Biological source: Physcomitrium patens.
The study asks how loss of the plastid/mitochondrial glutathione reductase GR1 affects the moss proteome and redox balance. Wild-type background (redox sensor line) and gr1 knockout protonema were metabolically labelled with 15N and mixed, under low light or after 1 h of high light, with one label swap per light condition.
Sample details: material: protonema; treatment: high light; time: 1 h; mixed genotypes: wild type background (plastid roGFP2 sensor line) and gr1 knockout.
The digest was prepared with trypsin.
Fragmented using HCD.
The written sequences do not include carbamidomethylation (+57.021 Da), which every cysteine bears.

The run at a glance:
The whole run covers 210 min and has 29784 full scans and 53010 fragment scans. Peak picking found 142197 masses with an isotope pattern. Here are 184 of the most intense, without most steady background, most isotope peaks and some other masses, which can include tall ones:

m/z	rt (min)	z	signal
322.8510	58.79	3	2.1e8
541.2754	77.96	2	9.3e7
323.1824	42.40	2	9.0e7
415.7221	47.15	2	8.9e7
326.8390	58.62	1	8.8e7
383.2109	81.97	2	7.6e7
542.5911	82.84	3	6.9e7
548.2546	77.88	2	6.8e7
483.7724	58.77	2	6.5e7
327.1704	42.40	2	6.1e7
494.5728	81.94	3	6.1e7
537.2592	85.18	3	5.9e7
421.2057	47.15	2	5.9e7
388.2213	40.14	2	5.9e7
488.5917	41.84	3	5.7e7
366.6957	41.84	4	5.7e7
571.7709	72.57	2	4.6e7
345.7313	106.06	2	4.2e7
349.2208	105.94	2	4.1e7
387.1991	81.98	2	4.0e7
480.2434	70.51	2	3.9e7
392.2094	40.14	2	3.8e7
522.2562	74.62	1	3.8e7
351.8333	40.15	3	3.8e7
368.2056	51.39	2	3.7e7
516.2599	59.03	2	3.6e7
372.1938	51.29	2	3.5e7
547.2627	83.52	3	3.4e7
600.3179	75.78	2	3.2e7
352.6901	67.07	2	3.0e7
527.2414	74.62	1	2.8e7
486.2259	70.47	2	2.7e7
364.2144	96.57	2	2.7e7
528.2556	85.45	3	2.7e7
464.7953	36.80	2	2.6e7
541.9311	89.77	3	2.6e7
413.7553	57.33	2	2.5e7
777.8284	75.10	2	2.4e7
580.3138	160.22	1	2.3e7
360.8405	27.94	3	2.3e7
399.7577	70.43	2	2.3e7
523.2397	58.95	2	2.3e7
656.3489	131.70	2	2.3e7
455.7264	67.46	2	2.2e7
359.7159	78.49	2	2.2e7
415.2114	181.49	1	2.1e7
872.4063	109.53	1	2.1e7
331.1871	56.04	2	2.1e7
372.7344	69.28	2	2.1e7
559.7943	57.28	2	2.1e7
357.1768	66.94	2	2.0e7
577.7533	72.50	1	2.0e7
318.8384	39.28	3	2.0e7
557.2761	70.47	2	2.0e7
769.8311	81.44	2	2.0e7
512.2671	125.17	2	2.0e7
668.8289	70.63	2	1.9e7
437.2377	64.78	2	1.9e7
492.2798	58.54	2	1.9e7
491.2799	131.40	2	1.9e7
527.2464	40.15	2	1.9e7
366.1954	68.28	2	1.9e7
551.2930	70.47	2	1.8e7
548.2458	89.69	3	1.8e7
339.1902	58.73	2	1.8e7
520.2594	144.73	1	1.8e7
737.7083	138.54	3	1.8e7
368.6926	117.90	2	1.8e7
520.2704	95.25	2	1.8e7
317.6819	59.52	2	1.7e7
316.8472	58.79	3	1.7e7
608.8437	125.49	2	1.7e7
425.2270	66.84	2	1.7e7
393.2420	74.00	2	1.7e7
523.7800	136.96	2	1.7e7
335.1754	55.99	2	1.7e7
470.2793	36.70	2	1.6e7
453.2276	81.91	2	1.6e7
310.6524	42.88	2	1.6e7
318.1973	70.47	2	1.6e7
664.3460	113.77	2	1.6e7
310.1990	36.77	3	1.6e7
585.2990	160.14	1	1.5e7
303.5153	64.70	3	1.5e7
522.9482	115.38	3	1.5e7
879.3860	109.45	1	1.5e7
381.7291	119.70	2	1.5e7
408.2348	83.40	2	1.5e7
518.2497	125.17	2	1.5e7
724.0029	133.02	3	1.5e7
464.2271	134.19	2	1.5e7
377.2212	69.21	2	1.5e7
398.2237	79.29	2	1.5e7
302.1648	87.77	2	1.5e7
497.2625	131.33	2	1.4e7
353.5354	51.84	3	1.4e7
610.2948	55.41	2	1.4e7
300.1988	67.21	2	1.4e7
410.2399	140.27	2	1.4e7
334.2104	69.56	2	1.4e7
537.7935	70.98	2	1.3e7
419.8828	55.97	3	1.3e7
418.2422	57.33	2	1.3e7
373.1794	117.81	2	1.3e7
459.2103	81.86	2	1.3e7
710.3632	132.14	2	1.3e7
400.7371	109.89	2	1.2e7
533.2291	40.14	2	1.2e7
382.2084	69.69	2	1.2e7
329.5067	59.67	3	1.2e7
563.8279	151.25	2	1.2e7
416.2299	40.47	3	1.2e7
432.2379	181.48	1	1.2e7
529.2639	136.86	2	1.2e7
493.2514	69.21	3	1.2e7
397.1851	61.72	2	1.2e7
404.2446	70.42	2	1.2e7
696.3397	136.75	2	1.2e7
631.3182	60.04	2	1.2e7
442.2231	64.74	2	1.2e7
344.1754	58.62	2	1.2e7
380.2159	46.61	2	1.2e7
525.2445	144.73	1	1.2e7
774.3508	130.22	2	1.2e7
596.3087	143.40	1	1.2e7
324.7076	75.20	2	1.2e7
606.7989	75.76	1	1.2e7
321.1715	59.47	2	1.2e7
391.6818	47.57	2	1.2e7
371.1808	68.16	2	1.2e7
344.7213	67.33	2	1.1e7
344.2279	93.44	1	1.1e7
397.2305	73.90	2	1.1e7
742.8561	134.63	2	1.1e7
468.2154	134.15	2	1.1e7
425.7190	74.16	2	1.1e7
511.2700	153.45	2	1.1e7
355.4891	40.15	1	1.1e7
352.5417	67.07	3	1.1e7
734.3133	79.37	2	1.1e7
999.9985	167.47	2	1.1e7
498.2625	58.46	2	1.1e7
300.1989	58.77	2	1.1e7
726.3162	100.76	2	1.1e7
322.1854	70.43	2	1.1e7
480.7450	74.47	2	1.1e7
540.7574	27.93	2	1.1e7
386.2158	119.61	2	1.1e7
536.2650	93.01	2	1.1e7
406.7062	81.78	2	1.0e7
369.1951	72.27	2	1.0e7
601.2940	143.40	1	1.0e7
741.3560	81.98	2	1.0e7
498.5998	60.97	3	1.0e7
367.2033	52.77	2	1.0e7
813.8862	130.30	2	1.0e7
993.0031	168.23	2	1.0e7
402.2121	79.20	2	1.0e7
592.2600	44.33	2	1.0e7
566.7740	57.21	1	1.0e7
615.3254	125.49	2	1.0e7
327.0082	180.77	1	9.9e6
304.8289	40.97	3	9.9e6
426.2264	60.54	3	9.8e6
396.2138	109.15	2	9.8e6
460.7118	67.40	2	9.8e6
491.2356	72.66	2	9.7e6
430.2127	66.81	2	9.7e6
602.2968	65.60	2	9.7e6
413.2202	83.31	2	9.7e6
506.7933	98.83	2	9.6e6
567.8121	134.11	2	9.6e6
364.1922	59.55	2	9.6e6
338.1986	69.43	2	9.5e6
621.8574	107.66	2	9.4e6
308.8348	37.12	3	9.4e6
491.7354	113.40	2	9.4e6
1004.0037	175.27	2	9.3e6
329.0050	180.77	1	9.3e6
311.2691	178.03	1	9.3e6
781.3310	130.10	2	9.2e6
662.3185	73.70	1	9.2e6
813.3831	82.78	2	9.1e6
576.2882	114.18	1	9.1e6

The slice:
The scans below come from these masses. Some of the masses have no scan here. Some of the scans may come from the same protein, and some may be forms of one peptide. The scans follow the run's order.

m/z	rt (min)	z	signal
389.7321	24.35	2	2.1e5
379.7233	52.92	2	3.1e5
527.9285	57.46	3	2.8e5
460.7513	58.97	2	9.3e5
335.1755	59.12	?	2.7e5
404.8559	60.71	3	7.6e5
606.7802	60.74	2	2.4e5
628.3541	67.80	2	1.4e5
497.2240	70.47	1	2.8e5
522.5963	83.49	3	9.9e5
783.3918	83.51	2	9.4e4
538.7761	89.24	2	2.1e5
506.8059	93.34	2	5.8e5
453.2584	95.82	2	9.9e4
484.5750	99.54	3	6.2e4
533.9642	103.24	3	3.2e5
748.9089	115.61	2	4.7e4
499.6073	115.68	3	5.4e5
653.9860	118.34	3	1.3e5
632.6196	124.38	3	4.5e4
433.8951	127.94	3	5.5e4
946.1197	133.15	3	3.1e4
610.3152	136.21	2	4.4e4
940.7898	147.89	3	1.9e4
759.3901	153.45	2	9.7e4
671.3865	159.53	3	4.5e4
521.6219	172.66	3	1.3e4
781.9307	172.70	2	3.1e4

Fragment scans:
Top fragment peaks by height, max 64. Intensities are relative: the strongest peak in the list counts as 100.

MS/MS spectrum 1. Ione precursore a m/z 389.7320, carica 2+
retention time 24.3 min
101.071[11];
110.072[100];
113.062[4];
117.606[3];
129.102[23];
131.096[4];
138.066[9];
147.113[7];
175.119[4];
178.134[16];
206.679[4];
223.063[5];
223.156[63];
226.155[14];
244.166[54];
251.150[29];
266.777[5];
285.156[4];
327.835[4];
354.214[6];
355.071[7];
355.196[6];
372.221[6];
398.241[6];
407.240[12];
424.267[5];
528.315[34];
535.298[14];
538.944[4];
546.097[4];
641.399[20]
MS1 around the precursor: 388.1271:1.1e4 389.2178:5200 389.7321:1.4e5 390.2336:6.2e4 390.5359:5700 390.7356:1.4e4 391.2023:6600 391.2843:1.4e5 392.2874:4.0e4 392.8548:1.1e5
Peptide candidates:
* HIGVQPK (confidence 99%)
Fragment ions: 101.071 [imm(Q)] | 110.072 [imm(H)] | 129.102 [y1-H2O] | 147.113 [y1] | 223.156 [a2] | 226.155 [y2-H2O] | 244.166 [y2] | 251.150 [b2] | 285.156 [internal-GVQ] | 354.214 [y3-H2O] | 355.196 [y3-NH3] | 372.221 [y3] | 398.241 [internal-IGVQ] | 407.240 [b4] | 528.315 [y5] | 535.298 [b5] | 641.399 [y6]

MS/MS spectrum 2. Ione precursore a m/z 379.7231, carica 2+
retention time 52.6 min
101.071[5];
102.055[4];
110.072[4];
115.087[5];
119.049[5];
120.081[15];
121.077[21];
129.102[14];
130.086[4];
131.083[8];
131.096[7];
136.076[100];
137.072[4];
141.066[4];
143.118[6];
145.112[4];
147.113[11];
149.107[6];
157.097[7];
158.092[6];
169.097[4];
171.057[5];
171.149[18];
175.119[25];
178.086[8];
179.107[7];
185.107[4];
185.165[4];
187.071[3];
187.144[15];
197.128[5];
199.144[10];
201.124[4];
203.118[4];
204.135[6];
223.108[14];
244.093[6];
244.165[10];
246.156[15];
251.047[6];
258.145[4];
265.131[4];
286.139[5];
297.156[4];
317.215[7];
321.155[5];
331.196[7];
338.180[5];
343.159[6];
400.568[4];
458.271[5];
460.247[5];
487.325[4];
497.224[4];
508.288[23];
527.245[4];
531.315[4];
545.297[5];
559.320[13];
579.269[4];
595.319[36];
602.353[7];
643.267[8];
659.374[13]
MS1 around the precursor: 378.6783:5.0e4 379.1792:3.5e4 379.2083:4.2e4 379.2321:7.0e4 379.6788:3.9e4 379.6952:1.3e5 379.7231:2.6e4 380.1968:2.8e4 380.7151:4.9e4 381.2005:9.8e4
Peptide candidates:
* VGDAVLGK (confidence 99%)
Fragment ions: 129.102 [a2] | 130.086 [y1-NH3] | 147.113 [y1] | 157.097 [b2] | 204.135 [y2] | 244.165 [y5++] | 317.215 [y3] | 343.159 [b4] | 487.325 [y5] | 602.353 [y6] | 659.374 [y7]

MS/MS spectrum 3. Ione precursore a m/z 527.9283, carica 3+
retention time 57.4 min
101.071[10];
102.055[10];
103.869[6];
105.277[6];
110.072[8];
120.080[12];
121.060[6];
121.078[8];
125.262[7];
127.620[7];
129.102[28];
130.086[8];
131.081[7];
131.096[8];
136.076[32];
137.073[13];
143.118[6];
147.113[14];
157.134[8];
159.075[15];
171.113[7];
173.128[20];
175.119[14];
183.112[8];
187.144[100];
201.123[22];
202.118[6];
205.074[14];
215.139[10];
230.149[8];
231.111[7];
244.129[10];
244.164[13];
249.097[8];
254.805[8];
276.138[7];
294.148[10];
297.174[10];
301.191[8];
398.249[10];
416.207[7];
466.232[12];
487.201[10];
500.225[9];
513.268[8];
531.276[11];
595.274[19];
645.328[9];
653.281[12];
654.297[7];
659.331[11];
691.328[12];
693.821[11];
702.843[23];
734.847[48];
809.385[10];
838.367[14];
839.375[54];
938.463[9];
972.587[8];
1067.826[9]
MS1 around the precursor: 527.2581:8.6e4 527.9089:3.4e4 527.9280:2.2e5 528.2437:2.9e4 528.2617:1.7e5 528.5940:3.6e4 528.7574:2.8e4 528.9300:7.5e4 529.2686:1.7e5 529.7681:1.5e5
Peptide candidates:
* ISAEDKETIETAM[+15.9949]K (confidence 99%)
Fragment ions: 102.055 [imm(E)] | 129.102 [y1-H2O] | 130.086 [y1-NH3] | 147.113 [y1] | 173.128 [a2] | 183.112 [b2-H2O] | 201.123 [b2] | 230.149 [y2-CH4SO] | 244.164 [a3] | 276.138 [y2-H2O] | 294.148 [y2] | 466.232 [y4] | 531.276 [y5-CH4SO] | 595.274 [y5] | 659.331 [y12-CH4SO++] | 691.328 [y12++] | 702.843 [y13-CH4SO++] | 734.847 [y13++]

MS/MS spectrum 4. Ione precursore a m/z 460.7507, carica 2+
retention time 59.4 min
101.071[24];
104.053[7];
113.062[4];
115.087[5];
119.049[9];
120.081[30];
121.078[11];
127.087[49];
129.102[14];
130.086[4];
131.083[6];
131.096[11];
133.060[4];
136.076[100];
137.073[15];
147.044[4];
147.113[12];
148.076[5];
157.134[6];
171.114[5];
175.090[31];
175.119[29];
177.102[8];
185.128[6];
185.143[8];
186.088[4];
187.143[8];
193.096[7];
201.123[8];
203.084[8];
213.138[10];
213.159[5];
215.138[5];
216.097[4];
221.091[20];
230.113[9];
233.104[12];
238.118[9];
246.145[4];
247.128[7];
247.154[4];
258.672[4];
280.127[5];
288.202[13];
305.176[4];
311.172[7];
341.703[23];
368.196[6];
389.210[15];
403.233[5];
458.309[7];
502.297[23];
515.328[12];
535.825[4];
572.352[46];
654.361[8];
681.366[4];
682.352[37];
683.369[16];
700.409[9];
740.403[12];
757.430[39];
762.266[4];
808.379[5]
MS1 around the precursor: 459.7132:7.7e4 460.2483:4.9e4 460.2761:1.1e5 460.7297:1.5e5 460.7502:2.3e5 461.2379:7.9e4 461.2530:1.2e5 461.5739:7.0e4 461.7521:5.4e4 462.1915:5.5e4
Peptide candidates:
* YGQGGGIIR (confidence 99%)
Fragment ions: 101.071 [imm(Q)] | 136.076 [imm(Y)] | 175.119 [y1] | 193.096 [a2] | 203.084 [b2-H2O] | 221.091 [b2] | 288.202 [y2] | 458.309 [y4] | 515.328 [y5] | 572.352 [y6] | 700.409 [y7] | 740.403 [y8-NH3] | 757.430 [y8]

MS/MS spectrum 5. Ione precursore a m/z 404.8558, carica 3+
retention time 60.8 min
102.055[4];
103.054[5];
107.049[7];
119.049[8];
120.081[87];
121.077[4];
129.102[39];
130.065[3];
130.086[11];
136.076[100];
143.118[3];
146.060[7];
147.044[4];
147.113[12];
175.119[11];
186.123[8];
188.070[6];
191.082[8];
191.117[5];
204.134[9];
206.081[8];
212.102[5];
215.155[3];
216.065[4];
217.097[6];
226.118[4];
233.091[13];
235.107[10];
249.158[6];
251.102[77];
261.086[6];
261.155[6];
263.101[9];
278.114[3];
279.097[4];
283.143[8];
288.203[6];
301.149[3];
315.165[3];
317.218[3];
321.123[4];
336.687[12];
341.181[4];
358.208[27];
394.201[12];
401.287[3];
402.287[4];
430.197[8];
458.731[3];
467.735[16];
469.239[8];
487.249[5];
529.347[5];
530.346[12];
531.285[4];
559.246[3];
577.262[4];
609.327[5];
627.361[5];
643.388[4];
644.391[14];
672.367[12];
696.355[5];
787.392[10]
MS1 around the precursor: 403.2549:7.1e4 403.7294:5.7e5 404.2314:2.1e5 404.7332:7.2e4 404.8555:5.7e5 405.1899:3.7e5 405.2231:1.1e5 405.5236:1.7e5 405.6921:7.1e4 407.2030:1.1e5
Peptide candidates:
* DYFDGKEPNK (confidence 99%)
Fragment ions: 102.055 [imm(E)] | 120.081 [imm(F)] | 129.102 [y1-H2O] | 130.086 [y1-NH3] | 136.076 [imm(Y)] | 147.113 [y1] | 186.123 [internal-GK] | 212.102 [internal-PN] | 235.107 [internal-FD-CO] | 251.102 [a2] | 261.086 [b2-H2O] | 261.155 [y2] | 263.101 [internal-FD] | 279.097 [b2] | 301.149 [internal-DGK] | 315.165 [internal-GKE] | 336.687 [y6++] | 341.181 [y3-NH3] | 358.208 [y3] | 394.201 [y7++] | 458.731 [y8-H2O++] | 467.735 [y8++] | 469.239 [y4-H2O] | 487.249 [y4] | 672.367 [y6] | 787.392 [y7]

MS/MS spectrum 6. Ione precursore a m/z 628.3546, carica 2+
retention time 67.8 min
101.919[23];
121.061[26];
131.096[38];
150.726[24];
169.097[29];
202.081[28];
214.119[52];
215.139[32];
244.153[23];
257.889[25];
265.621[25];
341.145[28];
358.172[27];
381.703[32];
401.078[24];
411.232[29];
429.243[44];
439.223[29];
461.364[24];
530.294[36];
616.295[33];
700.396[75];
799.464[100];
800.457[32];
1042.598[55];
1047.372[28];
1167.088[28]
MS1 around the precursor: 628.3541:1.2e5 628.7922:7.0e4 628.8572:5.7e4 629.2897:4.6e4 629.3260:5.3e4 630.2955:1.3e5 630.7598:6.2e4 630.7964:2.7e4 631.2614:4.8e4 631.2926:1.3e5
Peptide candidates:
* VNSGVVVATGPGAK (confidence 90%)
Fragment ions: 202.081 [internal-NS] | 214.119 [b2] | 341.145 [b4-NH3] | 358.172 [b4] | 429.243 [y5] | 439.223 [b5-H2O] | 530.294 [y6] | 700.396 [y8] | 799.464 [y9] | 1042.598 [y12]

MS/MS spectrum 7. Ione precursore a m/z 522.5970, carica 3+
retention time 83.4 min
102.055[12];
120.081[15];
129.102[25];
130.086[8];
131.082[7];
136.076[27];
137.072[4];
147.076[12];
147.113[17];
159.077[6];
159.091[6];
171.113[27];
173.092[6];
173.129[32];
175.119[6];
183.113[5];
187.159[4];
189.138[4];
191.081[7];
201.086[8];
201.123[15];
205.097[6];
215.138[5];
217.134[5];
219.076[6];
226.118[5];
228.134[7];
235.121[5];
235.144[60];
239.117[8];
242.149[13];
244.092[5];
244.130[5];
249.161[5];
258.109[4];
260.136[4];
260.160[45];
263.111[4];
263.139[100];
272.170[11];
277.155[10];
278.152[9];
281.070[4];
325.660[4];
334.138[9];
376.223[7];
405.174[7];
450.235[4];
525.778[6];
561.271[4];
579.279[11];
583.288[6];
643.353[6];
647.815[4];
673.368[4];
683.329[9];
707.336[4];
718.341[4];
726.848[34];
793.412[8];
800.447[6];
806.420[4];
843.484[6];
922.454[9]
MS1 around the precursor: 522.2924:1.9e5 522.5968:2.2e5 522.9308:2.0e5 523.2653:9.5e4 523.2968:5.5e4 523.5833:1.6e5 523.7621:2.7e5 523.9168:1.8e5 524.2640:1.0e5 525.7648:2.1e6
Relative to scan 3, this peptide measures about 15.99 Da lighter. The peaks in common include scan 3's b2 and y1. Shifted by that mass, divided by the ion's charge: that scan's y2 to 278.152, y4 to 450.235, y5 to 579.279, y12++ to 683.329, y13++ to 726.848.
Peptide candidates:
* ISAEDKETIETAMK (confidence 99%)
Fragment ions: 102.055 [imm(E)] | 129.102 [y1-H2O] | 130.086 [y1-NH3] | 147.113 [y1] | 173.129 [a2] | 183.113 [b2-H2O] | 201.123 [b2] | 278.152 [y2] | 450.235 [y4] | 525.778 [y9++] | 561.271 [y5-H2O] | 579.279 [y5] | 583.288 [y10++] | 647.815 [y11++] | 683.329 [y12++] | 718.341 [y13-NH3++] | 726.848 [y13++] | 793.412 [y7] | 922.454 [y8]

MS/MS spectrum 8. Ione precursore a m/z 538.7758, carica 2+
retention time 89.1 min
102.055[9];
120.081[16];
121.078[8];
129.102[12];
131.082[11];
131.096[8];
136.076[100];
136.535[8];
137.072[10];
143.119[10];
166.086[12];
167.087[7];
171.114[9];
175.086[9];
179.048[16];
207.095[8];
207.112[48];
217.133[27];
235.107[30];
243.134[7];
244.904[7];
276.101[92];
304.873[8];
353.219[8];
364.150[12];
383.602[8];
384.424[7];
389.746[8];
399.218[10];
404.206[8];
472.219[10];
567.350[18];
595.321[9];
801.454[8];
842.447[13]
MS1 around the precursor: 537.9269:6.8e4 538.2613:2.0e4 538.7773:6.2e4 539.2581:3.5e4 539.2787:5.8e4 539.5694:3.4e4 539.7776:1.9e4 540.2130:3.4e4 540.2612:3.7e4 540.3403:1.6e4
Peptide candidates:
* YAELKPVPC (confidence 98%)
Fragment ions: 102.055 [imm(E)] | 136.076 [imm(Y)] | 179.048 [y1] | 207.112 [a2] | 235.107 [b2] | 243.134 [internal-EL] | 276.101 [y2] | 364.150 [b3] | 472.219 [y4] | 801.454 [b7] | 842.447 [y7]

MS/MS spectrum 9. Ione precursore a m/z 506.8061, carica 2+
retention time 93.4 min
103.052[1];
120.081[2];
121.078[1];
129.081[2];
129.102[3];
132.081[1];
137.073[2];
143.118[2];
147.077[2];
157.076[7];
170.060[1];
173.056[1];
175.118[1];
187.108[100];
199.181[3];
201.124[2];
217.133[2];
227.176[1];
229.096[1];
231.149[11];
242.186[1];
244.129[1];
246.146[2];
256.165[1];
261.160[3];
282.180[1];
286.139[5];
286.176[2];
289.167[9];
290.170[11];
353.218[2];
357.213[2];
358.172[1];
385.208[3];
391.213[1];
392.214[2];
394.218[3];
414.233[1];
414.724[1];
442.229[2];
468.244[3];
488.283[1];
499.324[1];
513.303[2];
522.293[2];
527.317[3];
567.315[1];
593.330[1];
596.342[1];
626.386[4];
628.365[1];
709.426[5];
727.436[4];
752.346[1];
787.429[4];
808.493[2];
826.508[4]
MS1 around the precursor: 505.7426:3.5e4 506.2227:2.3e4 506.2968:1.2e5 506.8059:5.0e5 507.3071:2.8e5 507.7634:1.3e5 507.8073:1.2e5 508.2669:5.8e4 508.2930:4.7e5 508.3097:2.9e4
Peptide candidates:
* IKDAVVTVPA (confidence 99%)
Fragment ions: 187.108 [y2] | 201.124 [internal-VT] | 242.186 [b2] | 244.129 [internal-KD] | 286.139 [internal-DAV] | 286.176 [y3] | 357.213 [b3] | 385.208 [internal-DAVV] | 414.233 [internal-KDAV] | 499.324 [a5] | 527.317 [b5] | 626.386 [b6] | 709.426 [b7-H2O] | 727.436 [b7] | 808.493 [b8-H2O] | 826.508 [b8]

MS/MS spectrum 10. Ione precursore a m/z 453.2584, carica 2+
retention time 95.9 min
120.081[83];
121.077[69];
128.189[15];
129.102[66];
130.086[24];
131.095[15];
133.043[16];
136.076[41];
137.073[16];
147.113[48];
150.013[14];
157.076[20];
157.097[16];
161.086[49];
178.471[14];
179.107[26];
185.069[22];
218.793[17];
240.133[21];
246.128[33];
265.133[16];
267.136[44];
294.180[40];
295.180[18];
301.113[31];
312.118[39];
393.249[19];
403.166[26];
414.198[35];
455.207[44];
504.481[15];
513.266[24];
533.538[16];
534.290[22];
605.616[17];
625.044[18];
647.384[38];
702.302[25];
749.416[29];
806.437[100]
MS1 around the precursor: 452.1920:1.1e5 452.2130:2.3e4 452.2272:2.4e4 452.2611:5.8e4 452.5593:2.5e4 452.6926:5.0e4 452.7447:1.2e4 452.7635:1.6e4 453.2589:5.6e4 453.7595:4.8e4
Peptide candidates:
* VGDQLVFK (confidence 99%)
Fragment ions: 120.081 [imm(F)] | 129.102 [a2] | 130.086 [y1-NH3] | 147.113 [y1] | 157.097 [b2] | 294.180 [y2] | 301.113 [internal-GDQ] | 393.249 [y3] | 414.198 [internal-GDQL] | 513.266 [b5] | 749.416 [y6] | 806.437 [y7]

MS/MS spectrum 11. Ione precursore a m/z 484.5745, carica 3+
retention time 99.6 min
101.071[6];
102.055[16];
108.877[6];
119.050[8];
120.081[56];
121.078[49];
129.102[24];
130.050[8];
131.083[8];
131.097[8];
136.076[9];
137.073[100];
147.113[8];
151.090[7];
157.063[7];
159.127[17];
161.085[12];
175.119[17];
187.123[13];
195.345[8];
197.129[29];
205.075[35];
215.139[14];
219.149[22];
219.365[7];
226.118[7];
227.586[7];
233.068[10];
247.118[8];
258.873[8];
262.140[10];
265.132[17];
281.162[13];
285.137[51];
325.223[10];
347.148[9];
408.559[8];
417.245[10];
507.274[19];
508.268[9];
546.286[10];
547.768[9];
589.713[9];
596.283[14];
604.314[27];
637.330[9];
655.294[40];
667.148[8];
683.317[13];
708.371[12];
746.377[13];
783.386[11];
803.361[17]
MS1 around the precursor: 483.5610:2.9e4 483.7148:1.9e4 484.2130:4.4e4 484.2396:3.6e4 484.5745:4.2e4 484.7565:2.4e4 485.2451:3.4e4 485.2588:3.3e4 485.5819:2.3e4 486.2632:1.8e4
Peptide candidates: unidentified

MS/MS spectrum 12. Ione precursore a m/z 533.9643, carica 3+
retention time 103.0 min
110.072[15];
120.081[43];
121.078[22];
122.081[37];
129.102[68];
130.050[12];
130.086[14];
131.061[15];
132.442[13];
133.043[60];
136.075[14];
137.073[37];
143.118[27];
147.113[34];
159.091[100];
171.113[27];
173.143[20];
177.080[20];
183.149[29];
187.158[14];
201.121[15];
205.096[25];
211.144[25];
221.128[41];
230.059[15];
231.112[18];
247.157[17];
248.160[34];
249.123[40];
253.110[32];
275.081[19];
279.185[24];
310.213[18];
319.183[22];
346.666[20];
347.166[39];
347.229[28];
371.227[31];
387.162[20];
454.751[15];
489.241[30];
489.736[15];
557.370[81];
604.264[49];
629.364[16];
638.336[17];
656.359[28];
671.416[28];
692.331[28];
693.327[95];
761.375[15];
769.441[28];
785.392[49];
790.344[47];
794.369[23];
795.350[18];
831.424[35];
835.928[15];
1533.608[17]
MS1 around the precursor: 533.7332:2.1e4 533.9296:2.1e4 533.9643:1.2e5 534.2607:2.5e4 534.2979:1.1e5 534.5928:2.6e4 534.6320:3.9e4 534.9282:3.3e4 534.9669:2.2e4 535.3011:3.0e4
Peptide candidates:
* LKEVEGICNPIVTK (confidence 99%)
Fragment ions: 129.102 [y1-H2O] | 130.086 [y1-NH3] | 133.043 [imm(C(cam))] | 147.113 [y1] | 248.160 [y2] | 279.185 [y5++] | 310.213 [internal-PIV] | 347.229 [y3] | 371.227 [b3] | 557.370 [y5] | 656.359 [b6] | 671.416 [y6] | 769.441 [b7] | 831.424 [y7]

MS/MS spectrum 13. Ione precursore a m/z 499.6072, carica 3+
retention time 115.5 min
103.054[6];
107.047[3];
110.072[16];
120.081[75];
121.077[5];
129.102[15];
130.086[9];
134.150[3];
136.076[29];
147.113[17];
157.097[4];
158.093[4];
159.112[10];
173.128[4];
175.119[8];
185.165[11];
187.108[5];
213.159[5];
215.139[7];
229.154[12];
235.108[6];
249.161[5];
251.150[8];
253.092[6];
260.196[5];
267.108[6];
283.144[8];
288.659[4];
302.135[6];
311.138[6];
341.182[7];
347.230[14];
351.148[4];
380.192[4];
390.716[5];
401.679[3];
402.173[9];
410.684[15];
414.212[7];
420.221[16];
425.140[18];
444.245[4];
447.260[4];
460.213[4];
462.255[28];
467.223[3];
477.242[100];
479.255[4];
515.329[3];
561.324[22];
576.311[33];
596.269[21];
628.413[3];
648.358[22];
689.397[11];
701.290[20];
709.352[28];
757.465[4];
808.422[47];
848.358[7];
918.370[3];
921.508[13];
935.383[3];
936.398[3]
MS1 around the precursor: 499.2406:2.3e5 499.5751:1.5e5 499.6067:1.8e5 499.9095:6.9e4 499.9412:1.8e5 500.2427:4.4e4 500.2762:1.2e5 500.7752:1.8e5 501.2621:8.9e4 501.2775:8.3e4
Peptide candidates:
* TDIHEIVLVGGSTR (confidence 99%)
Fragment ions: 110.072 [imm(H)] | 158.093 [y1-NH3] | 175.119 [y1] | 288.659 [y6++] | 380.192 [internal-IHE] | 420.221 [y4] | 460.213 [y5-NH3] | 467.223 [b4] | 477.242 [y5] | 576.311 [y6] | 596.269 [b5] | 689.397 [y7] | 709.352 [b6] | 808.422 [b7] | 921.508 [b8]
Probable second peptide in the scan: YLHDGDFSVDSLK, 3+, precursor 499.24. Ions: 147.113 [y1] | 260.196 [y2] | 347.230 [y3] | 414.212 [b3] | 462.255 [y4] | 561.324 [y5] | 648.358 [y6] | 701.290 [b6] | 848.358 [b7]

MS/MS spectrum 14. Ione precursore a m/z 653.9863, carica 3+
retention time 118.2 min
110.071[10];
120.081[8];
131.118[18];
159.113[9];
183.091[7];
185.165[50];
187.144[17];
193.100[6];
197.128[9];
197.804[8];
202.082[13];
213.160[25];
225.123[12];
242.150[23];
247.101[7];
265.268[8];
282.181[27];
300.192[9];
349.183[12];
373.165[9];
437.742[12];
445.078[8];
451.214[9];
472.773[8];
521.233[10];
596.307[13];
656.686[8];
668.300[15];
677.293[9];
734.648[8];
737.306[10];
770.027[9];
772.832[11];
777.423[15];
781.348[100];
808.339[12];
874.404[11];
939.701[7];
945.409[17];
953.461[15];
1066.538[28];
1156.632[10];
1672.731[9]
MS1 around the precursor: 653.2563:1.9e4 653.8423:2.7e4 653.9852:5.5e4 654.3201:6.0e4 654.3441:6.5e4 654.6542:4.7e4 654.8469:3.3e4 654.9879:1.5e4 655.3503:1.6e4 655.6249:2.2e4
Peptide candidates:
* LVSVPELNYHADSADSSR (confidence 90%)
Fragment ions: 110.071 [imm(H)] | 185.165 [a2] | 197.128 [internal-VP] | 213.160 [b2] | 282.181 [b3-H2O] | 300.192 [b3] | 349.183 [y3] | 668.300 [y12++] | 737.306 [y7] | 772.832 [y14-NH3++] | 781.348 [y14++] | 808.339 [y8] | 874.404 [y16++] | 945.409 [y9]

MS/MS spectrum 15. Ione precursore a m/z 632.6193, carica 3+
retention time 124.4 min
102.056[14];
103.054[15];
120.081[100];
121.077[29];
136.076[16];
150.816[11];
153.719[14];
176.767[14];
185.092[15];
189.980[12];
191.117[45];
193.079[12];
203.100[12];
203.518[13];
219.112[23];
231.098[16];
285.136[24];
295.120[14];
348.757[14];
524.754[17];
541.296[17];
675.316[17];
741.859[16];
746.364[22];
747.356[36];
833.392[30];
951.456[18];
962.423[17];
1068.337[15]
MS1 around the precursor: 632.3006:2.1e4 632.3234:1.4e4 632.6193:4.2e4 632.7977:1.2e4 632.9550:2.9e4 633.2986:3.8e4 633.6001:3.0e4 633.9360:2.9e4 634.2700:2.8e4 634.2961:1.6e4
Peptide candidates:
* FATEADDALESAAHEYR (confidence 90%)
Fragment ions: 102.056 [imm(E)] | 120.081 [imm(F)] | 136.076 [imm(Y)] | 191.117 [a2] | 203.100 [internal-TE-CO] | 219.112 [b2] | 231.098 [internal-TE] | 675.316 [y5] | 746.364 [y6] | 833.392 [y7] | 962.423 [y8]

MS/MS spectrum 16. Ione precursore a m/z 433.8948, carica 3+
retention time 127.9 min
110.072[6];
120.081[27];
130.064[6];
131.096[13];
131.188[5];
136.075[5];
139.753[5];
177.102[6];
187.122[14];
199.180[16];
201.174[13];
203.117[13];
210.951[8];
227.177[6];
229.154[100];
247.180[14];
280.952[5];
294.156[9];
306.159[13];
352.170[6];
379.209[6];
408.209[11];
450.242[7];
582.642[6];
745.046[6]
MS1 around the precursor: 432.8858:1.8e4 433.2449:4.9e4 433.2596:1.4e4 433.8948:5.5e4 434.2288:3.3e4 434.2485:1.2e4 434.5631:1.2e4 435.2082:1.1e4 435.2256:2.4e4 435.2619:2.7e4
Peptide candidates:
* EELILDHAFGR (confidence 80%)
Fragment ions: 110.072 [imm(H)] | 120.081 [imm(F)] | 294.156 [y5++] | 379.209 [y3] | 408.209 [y7++] | 450.242 [y4]

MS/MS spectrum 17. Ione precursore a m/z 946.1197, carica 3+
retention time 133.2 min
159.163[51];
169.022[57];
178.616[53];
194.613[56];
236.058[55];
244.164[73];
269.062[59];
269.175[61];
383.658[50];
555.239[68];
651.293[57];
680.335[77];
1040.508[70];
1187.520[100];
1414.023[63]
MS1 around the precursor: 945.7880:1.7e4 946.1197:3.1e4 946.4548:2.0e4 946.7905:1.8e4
Peptide candidates:
* NVHDLTPPSASDISTIM[+15.9949]YTSGTTGEPK picked at isotope +1 (confidence 60%)
Fragment ions: 244.164 [y2] | 555.239 [internal-PPSASD] | 680.335 [b6] | 1040.508 [y10] | 1187.520 [y11]

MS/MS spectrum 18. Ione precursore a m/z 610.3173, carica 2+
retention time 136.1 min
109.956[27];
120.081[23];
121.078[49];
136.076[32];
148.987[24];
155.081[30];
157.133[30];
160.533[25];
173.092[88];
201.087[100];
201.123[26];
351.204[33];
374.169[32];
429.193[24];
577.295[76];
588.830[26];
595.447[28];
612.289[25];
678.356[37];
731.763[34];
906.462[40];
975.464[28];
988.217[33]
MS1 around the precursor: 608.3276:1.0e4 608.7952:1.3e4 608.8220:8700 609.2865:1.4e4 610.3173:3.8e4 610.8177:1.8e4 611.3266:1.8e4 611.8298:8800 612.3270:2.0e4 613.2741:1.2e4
Peptide candidates:
* AELDLTPEFGK (confidence 99%)
Fragment ions: 120.081 [imm(F)] | 173.092 [a2] | 201.087 [b2] | 351.204 [y3] | 374.169 [internal-PEF] | 429.193 [b4] | 577.295 [y5] | 678.356 [y6] | 906.462 [y8]

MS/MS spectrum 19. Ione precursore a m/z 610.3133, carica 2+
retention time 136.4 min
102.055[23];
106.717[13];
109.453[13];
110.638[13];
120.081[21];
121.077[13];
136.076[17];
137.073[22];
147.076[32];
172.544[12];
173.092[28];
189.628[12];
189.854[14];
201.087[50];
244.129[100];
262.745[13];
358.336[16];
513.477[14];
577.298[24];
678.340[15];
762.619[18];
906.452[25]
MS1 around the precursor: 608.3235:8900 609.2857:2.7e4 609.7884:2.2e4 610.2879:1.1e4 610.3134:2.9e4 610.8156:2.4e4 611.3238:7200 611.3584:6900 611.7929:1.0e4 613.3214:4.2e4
Same precursor as scan 18 and at about the same time. Recurring here: scan 18's b2, y5 and y8.
Peptide candidates:
* AELDLTPEFGK (confidence 90%)
Fragment ions: 102.055 [imm(E)] | 120.081 [imm(F)] | 173.092 [a2] | 201.087 [b2] | 577.298 [y5] | 678.340 [y6] | 906.452 [y8]

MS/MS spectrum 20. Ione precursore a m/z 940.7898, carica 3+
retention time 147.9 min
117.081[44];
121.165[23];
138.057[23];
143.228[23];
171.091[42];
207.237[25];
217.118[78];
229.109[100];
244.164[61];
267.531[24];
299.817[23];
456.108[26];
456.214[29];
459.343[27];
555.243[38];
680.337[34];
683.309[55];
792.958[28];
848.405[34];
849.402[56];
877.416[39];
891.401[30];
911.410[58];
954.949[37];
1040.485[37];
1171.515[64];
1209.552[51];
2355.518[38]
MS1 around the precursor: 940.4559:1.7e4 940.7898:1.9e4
Peptide candidates:
* NVHDLTPPSASDISTIMYTSGTTGEPK picked at isotope +1 (confidence 60%)
Fragment ions: 244.164 [y2] | 680.337 [b6] | 877.416 [y9] | 1040.485 [y10] | 1171.515 [y11]

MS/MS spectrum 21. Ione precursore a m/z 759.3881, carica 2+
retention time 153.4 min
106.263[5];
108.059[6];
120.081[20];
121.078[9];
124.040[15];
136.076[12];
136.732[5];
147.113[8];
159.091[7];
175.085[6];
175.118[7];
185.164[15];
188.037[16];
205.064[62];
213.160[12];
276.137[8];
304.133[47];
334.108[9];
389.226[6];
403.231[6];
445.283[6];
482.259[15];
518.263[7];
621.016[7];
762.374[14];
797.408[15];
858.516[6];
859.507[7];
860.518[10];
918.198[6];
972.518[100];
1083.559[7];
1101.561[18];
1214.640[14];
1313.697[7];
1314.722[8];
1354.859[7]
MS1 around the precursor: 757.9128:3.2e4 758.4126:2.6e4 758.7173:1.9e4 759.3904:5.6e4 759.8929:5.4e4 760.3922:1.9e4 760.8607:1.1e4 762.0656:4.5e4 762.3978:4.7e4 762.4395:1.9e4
Peptide candidates:
* GM[+15.9949]VLEPLPFDVER (confidence 99%)
Fragment ions: 120.081 [imm(F)] | 175.118 [y1] | 185.164 [internal-VL-CO] | 205.064 [b2] | 213.160 [internal-VL] | 276.137 [a3] | 304.133 [b3] | 403.231 [y3] | 482.259 [b5-CH4SO] | 518.263 [y4] | 762.374 [y6] | 972.518 [y8] | 1083.559 [y9-H2O] | 1101.561 [y9] | 1214.640 [y10] | 1313.697 [y11]

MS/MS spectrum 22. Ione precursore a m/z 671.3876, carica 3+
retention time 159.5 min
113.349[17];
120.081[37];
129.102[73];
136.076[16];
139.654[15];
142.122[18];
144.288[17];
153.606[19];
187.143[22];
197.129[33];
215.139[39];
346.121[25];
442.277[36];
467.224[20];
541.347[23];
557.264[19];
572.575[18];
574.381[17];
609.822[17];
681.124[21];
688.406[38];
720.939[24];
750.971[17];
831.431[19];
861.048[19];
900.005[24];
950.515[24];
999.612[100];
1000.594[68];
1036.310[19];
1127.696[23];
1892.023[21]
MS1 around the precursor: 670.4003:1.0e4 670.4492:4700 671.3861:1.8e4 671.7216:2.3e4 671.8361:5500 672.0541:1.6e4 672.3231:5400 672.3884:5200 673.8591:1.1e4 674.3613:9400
Peptide candidates:
* ITEDLAELKPTIFVAVPR (confidence 90%)
Fragment ions: 120.081 [imm(F)] | 187.143 [a2] | 197.129 [b2-H2O] | 215.139 [b2] | 442.277 [y4] | 541.347 [y5] | 688.406 [y6] | 720.939 [y13++] | 999.612 [y9] | 1127.696 [y10]

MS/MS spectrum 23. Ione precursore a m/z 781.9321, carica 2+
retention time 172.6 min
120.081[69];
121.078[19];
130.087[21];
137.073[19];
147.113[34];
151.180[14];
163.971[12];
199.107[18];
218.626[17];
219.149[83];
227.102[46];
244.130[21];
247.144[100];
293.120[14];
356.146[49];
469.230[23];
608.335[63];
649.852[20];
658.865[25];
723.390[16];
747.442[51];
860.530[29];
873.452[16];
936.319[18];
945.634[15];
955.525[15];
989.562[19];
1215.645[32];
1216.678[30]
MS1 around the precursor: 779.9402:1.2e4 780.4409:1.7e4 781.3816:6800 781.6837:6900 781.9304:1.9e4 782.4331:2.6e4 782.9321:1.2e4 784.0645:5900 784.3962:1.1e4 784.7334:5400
Peptide candidates:
* VFTPEEISAMVLVK (confidence 90%)
Fragment ions: 120.081 [imm(F)] | 130.087 [y1-NH3] | 147.113 [y1] | 199.107 [internal-TP] | 219.149 [a2] | 227.102 [internal-PE] | 247.144 [b2] | 356.146 [internal-PEE] | 469.230 [internal-PEEI] | 608.335 [y11++] | 649.852 [y12-H2O++] | 658.865 [y12++] | 723.390 [y13-H2O++] | 747.442 [y7] | 860.530 [y8] | 989.562 [y9] | 1215.645 [y11]

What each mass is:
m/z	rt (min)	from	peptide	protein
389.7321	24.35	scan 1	HIGVQPK	Long-chain-fatty-acid--CoA ligase (A9TF59)
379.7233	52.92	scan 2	VGDAVLGK	Long-chain-fatty-acid--CoA ligase (A9TF59)
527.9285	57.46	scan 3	ISAEDKETIETAM[+15.9949]K	Uncharacterized protein (A9T7Y9)
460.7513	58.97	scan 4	YGQGGGIIR	Thylakoid membrane protein slr0575 (A0A2K1KM28)
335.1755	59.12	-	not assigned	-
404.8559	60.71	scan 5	DYFDGKEPNK	Uncharacterized protein (A9T7Y9)
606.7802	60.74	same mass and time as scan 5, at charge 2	DYFDGKEPNK	Uncharacterized protein (A9T7Y9)
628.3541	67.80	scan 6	VNSGVVVATGPGAK	Protein groES (A9T2E1)
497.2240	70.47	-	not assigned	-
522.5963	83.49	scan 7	ISAEDKETIETAMK	Uncharacterized protein (A9T7Y9)
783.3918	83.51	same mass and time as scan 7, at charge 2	ISAEDKETIETAMK	Uncharacterized protein (A9T7Y9)
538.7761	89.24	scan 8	YAELKPVPC	Thylakoid membrane protein slr0575 (A0A2K1KM28)
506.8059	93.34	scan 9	IKDAVVTVPA	Uncharacterized protein (A9T7Y9)
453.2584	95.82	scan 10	VGDQLVFK	Vesicle-fusing ATPase (A0A2K1L298)
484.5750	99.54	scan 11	not assigned	-
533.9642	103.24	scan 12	LKEVEGICNPIVTK	Uncharacterized protein (A9T7Y9)
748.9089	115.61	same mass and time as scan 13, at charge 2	TDIHEIVLVGGSTR	Uncharacterized protein (A9T7Y9)
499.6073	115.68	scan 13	TDIHEIVLVGGSTR	Uncharacterized protein (A9T7Y9)
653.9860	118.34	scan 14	LVSVPELNYHADSADSSR	Long-chain-fatty-acid--CoA ligase (A9TF59)
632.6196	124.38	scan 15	FATEADDALESAAHEYR	Uncharacterized protein (A0A2K1JBD0)
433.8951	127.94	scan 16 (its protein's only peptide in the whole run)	EELILDHAFGR (uncertain)	Xanthine dehydrogenase (A0A2K1L2D3), if the peptide is right (rests on one peptide)
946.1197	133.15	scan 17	NVHDLTPPSASDISTIM[+15.9949]YTSGTTGEPK picked at isotope +1 (uncertain)	Long-chain-fatty-acid--CoA ligase (A9TF59), if the peptide is right
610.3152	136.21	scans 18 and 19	AELDLTPEFGK	Uncharacterized protein (A0A2K1JBD0)
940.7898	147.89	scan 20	NVHDLTPPSASDISTIMYTSGTTGEPK picked at isotope +1 (uncertain)	Long-chain-fatty-acid--CoA ligase (A9TF59), if the peptide is right
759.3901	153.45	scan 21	GM[+15.9949]VLEPLPFDVER	Long-chain-fatty-acid--CoA ligase (A9TF59)
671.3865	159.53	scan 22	ITEDLAELKPTIFVAVPR	Long-chain-fatty-acid--CoA ligase (A9TF59)
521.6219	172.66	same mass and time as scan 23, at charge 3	VFTPEEISAMVLVK	Uncharacterized protein (A9T7Y9)
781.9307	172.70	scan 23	VFTPEEISAMVLVK	Uncharacterized protein (A9T7Y9)

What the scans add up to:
- Scans 1, 2, 14, 21 and 22: 5 peptides of Long-chain-fatty-acid--CoA ligase (LOC112282871, A9TF59). These scans cover residues 14-21, 101-107, 310-327, 455-472 and 621-633 of its 665 residues. Scans 17 and 20 may belong here too.
- Scans 3, 5, 7, 9, 12, 13 and 23: 6 peptides of Uncharacterized protein (LOC112288048, A9T7Y9). These scans cover residues 141-154, 167-176, 356-369, 379-388, 588-601 and 622-635 of its 662 residues.
- Scans 4 and 8: 2 peptides of Thylakoid membrane protein slr0575 (LOC112281740, A0A2K1KM28). These scans cover residues 128-136 and 182-190 of its 266 residues.
- Scans 15, 18 and 19: 2 peptides of Uncharacterized protein (LOC112292842, A0A2K1JBD0). These scans cover residues 324-340 and 377-387 of its 604 residues.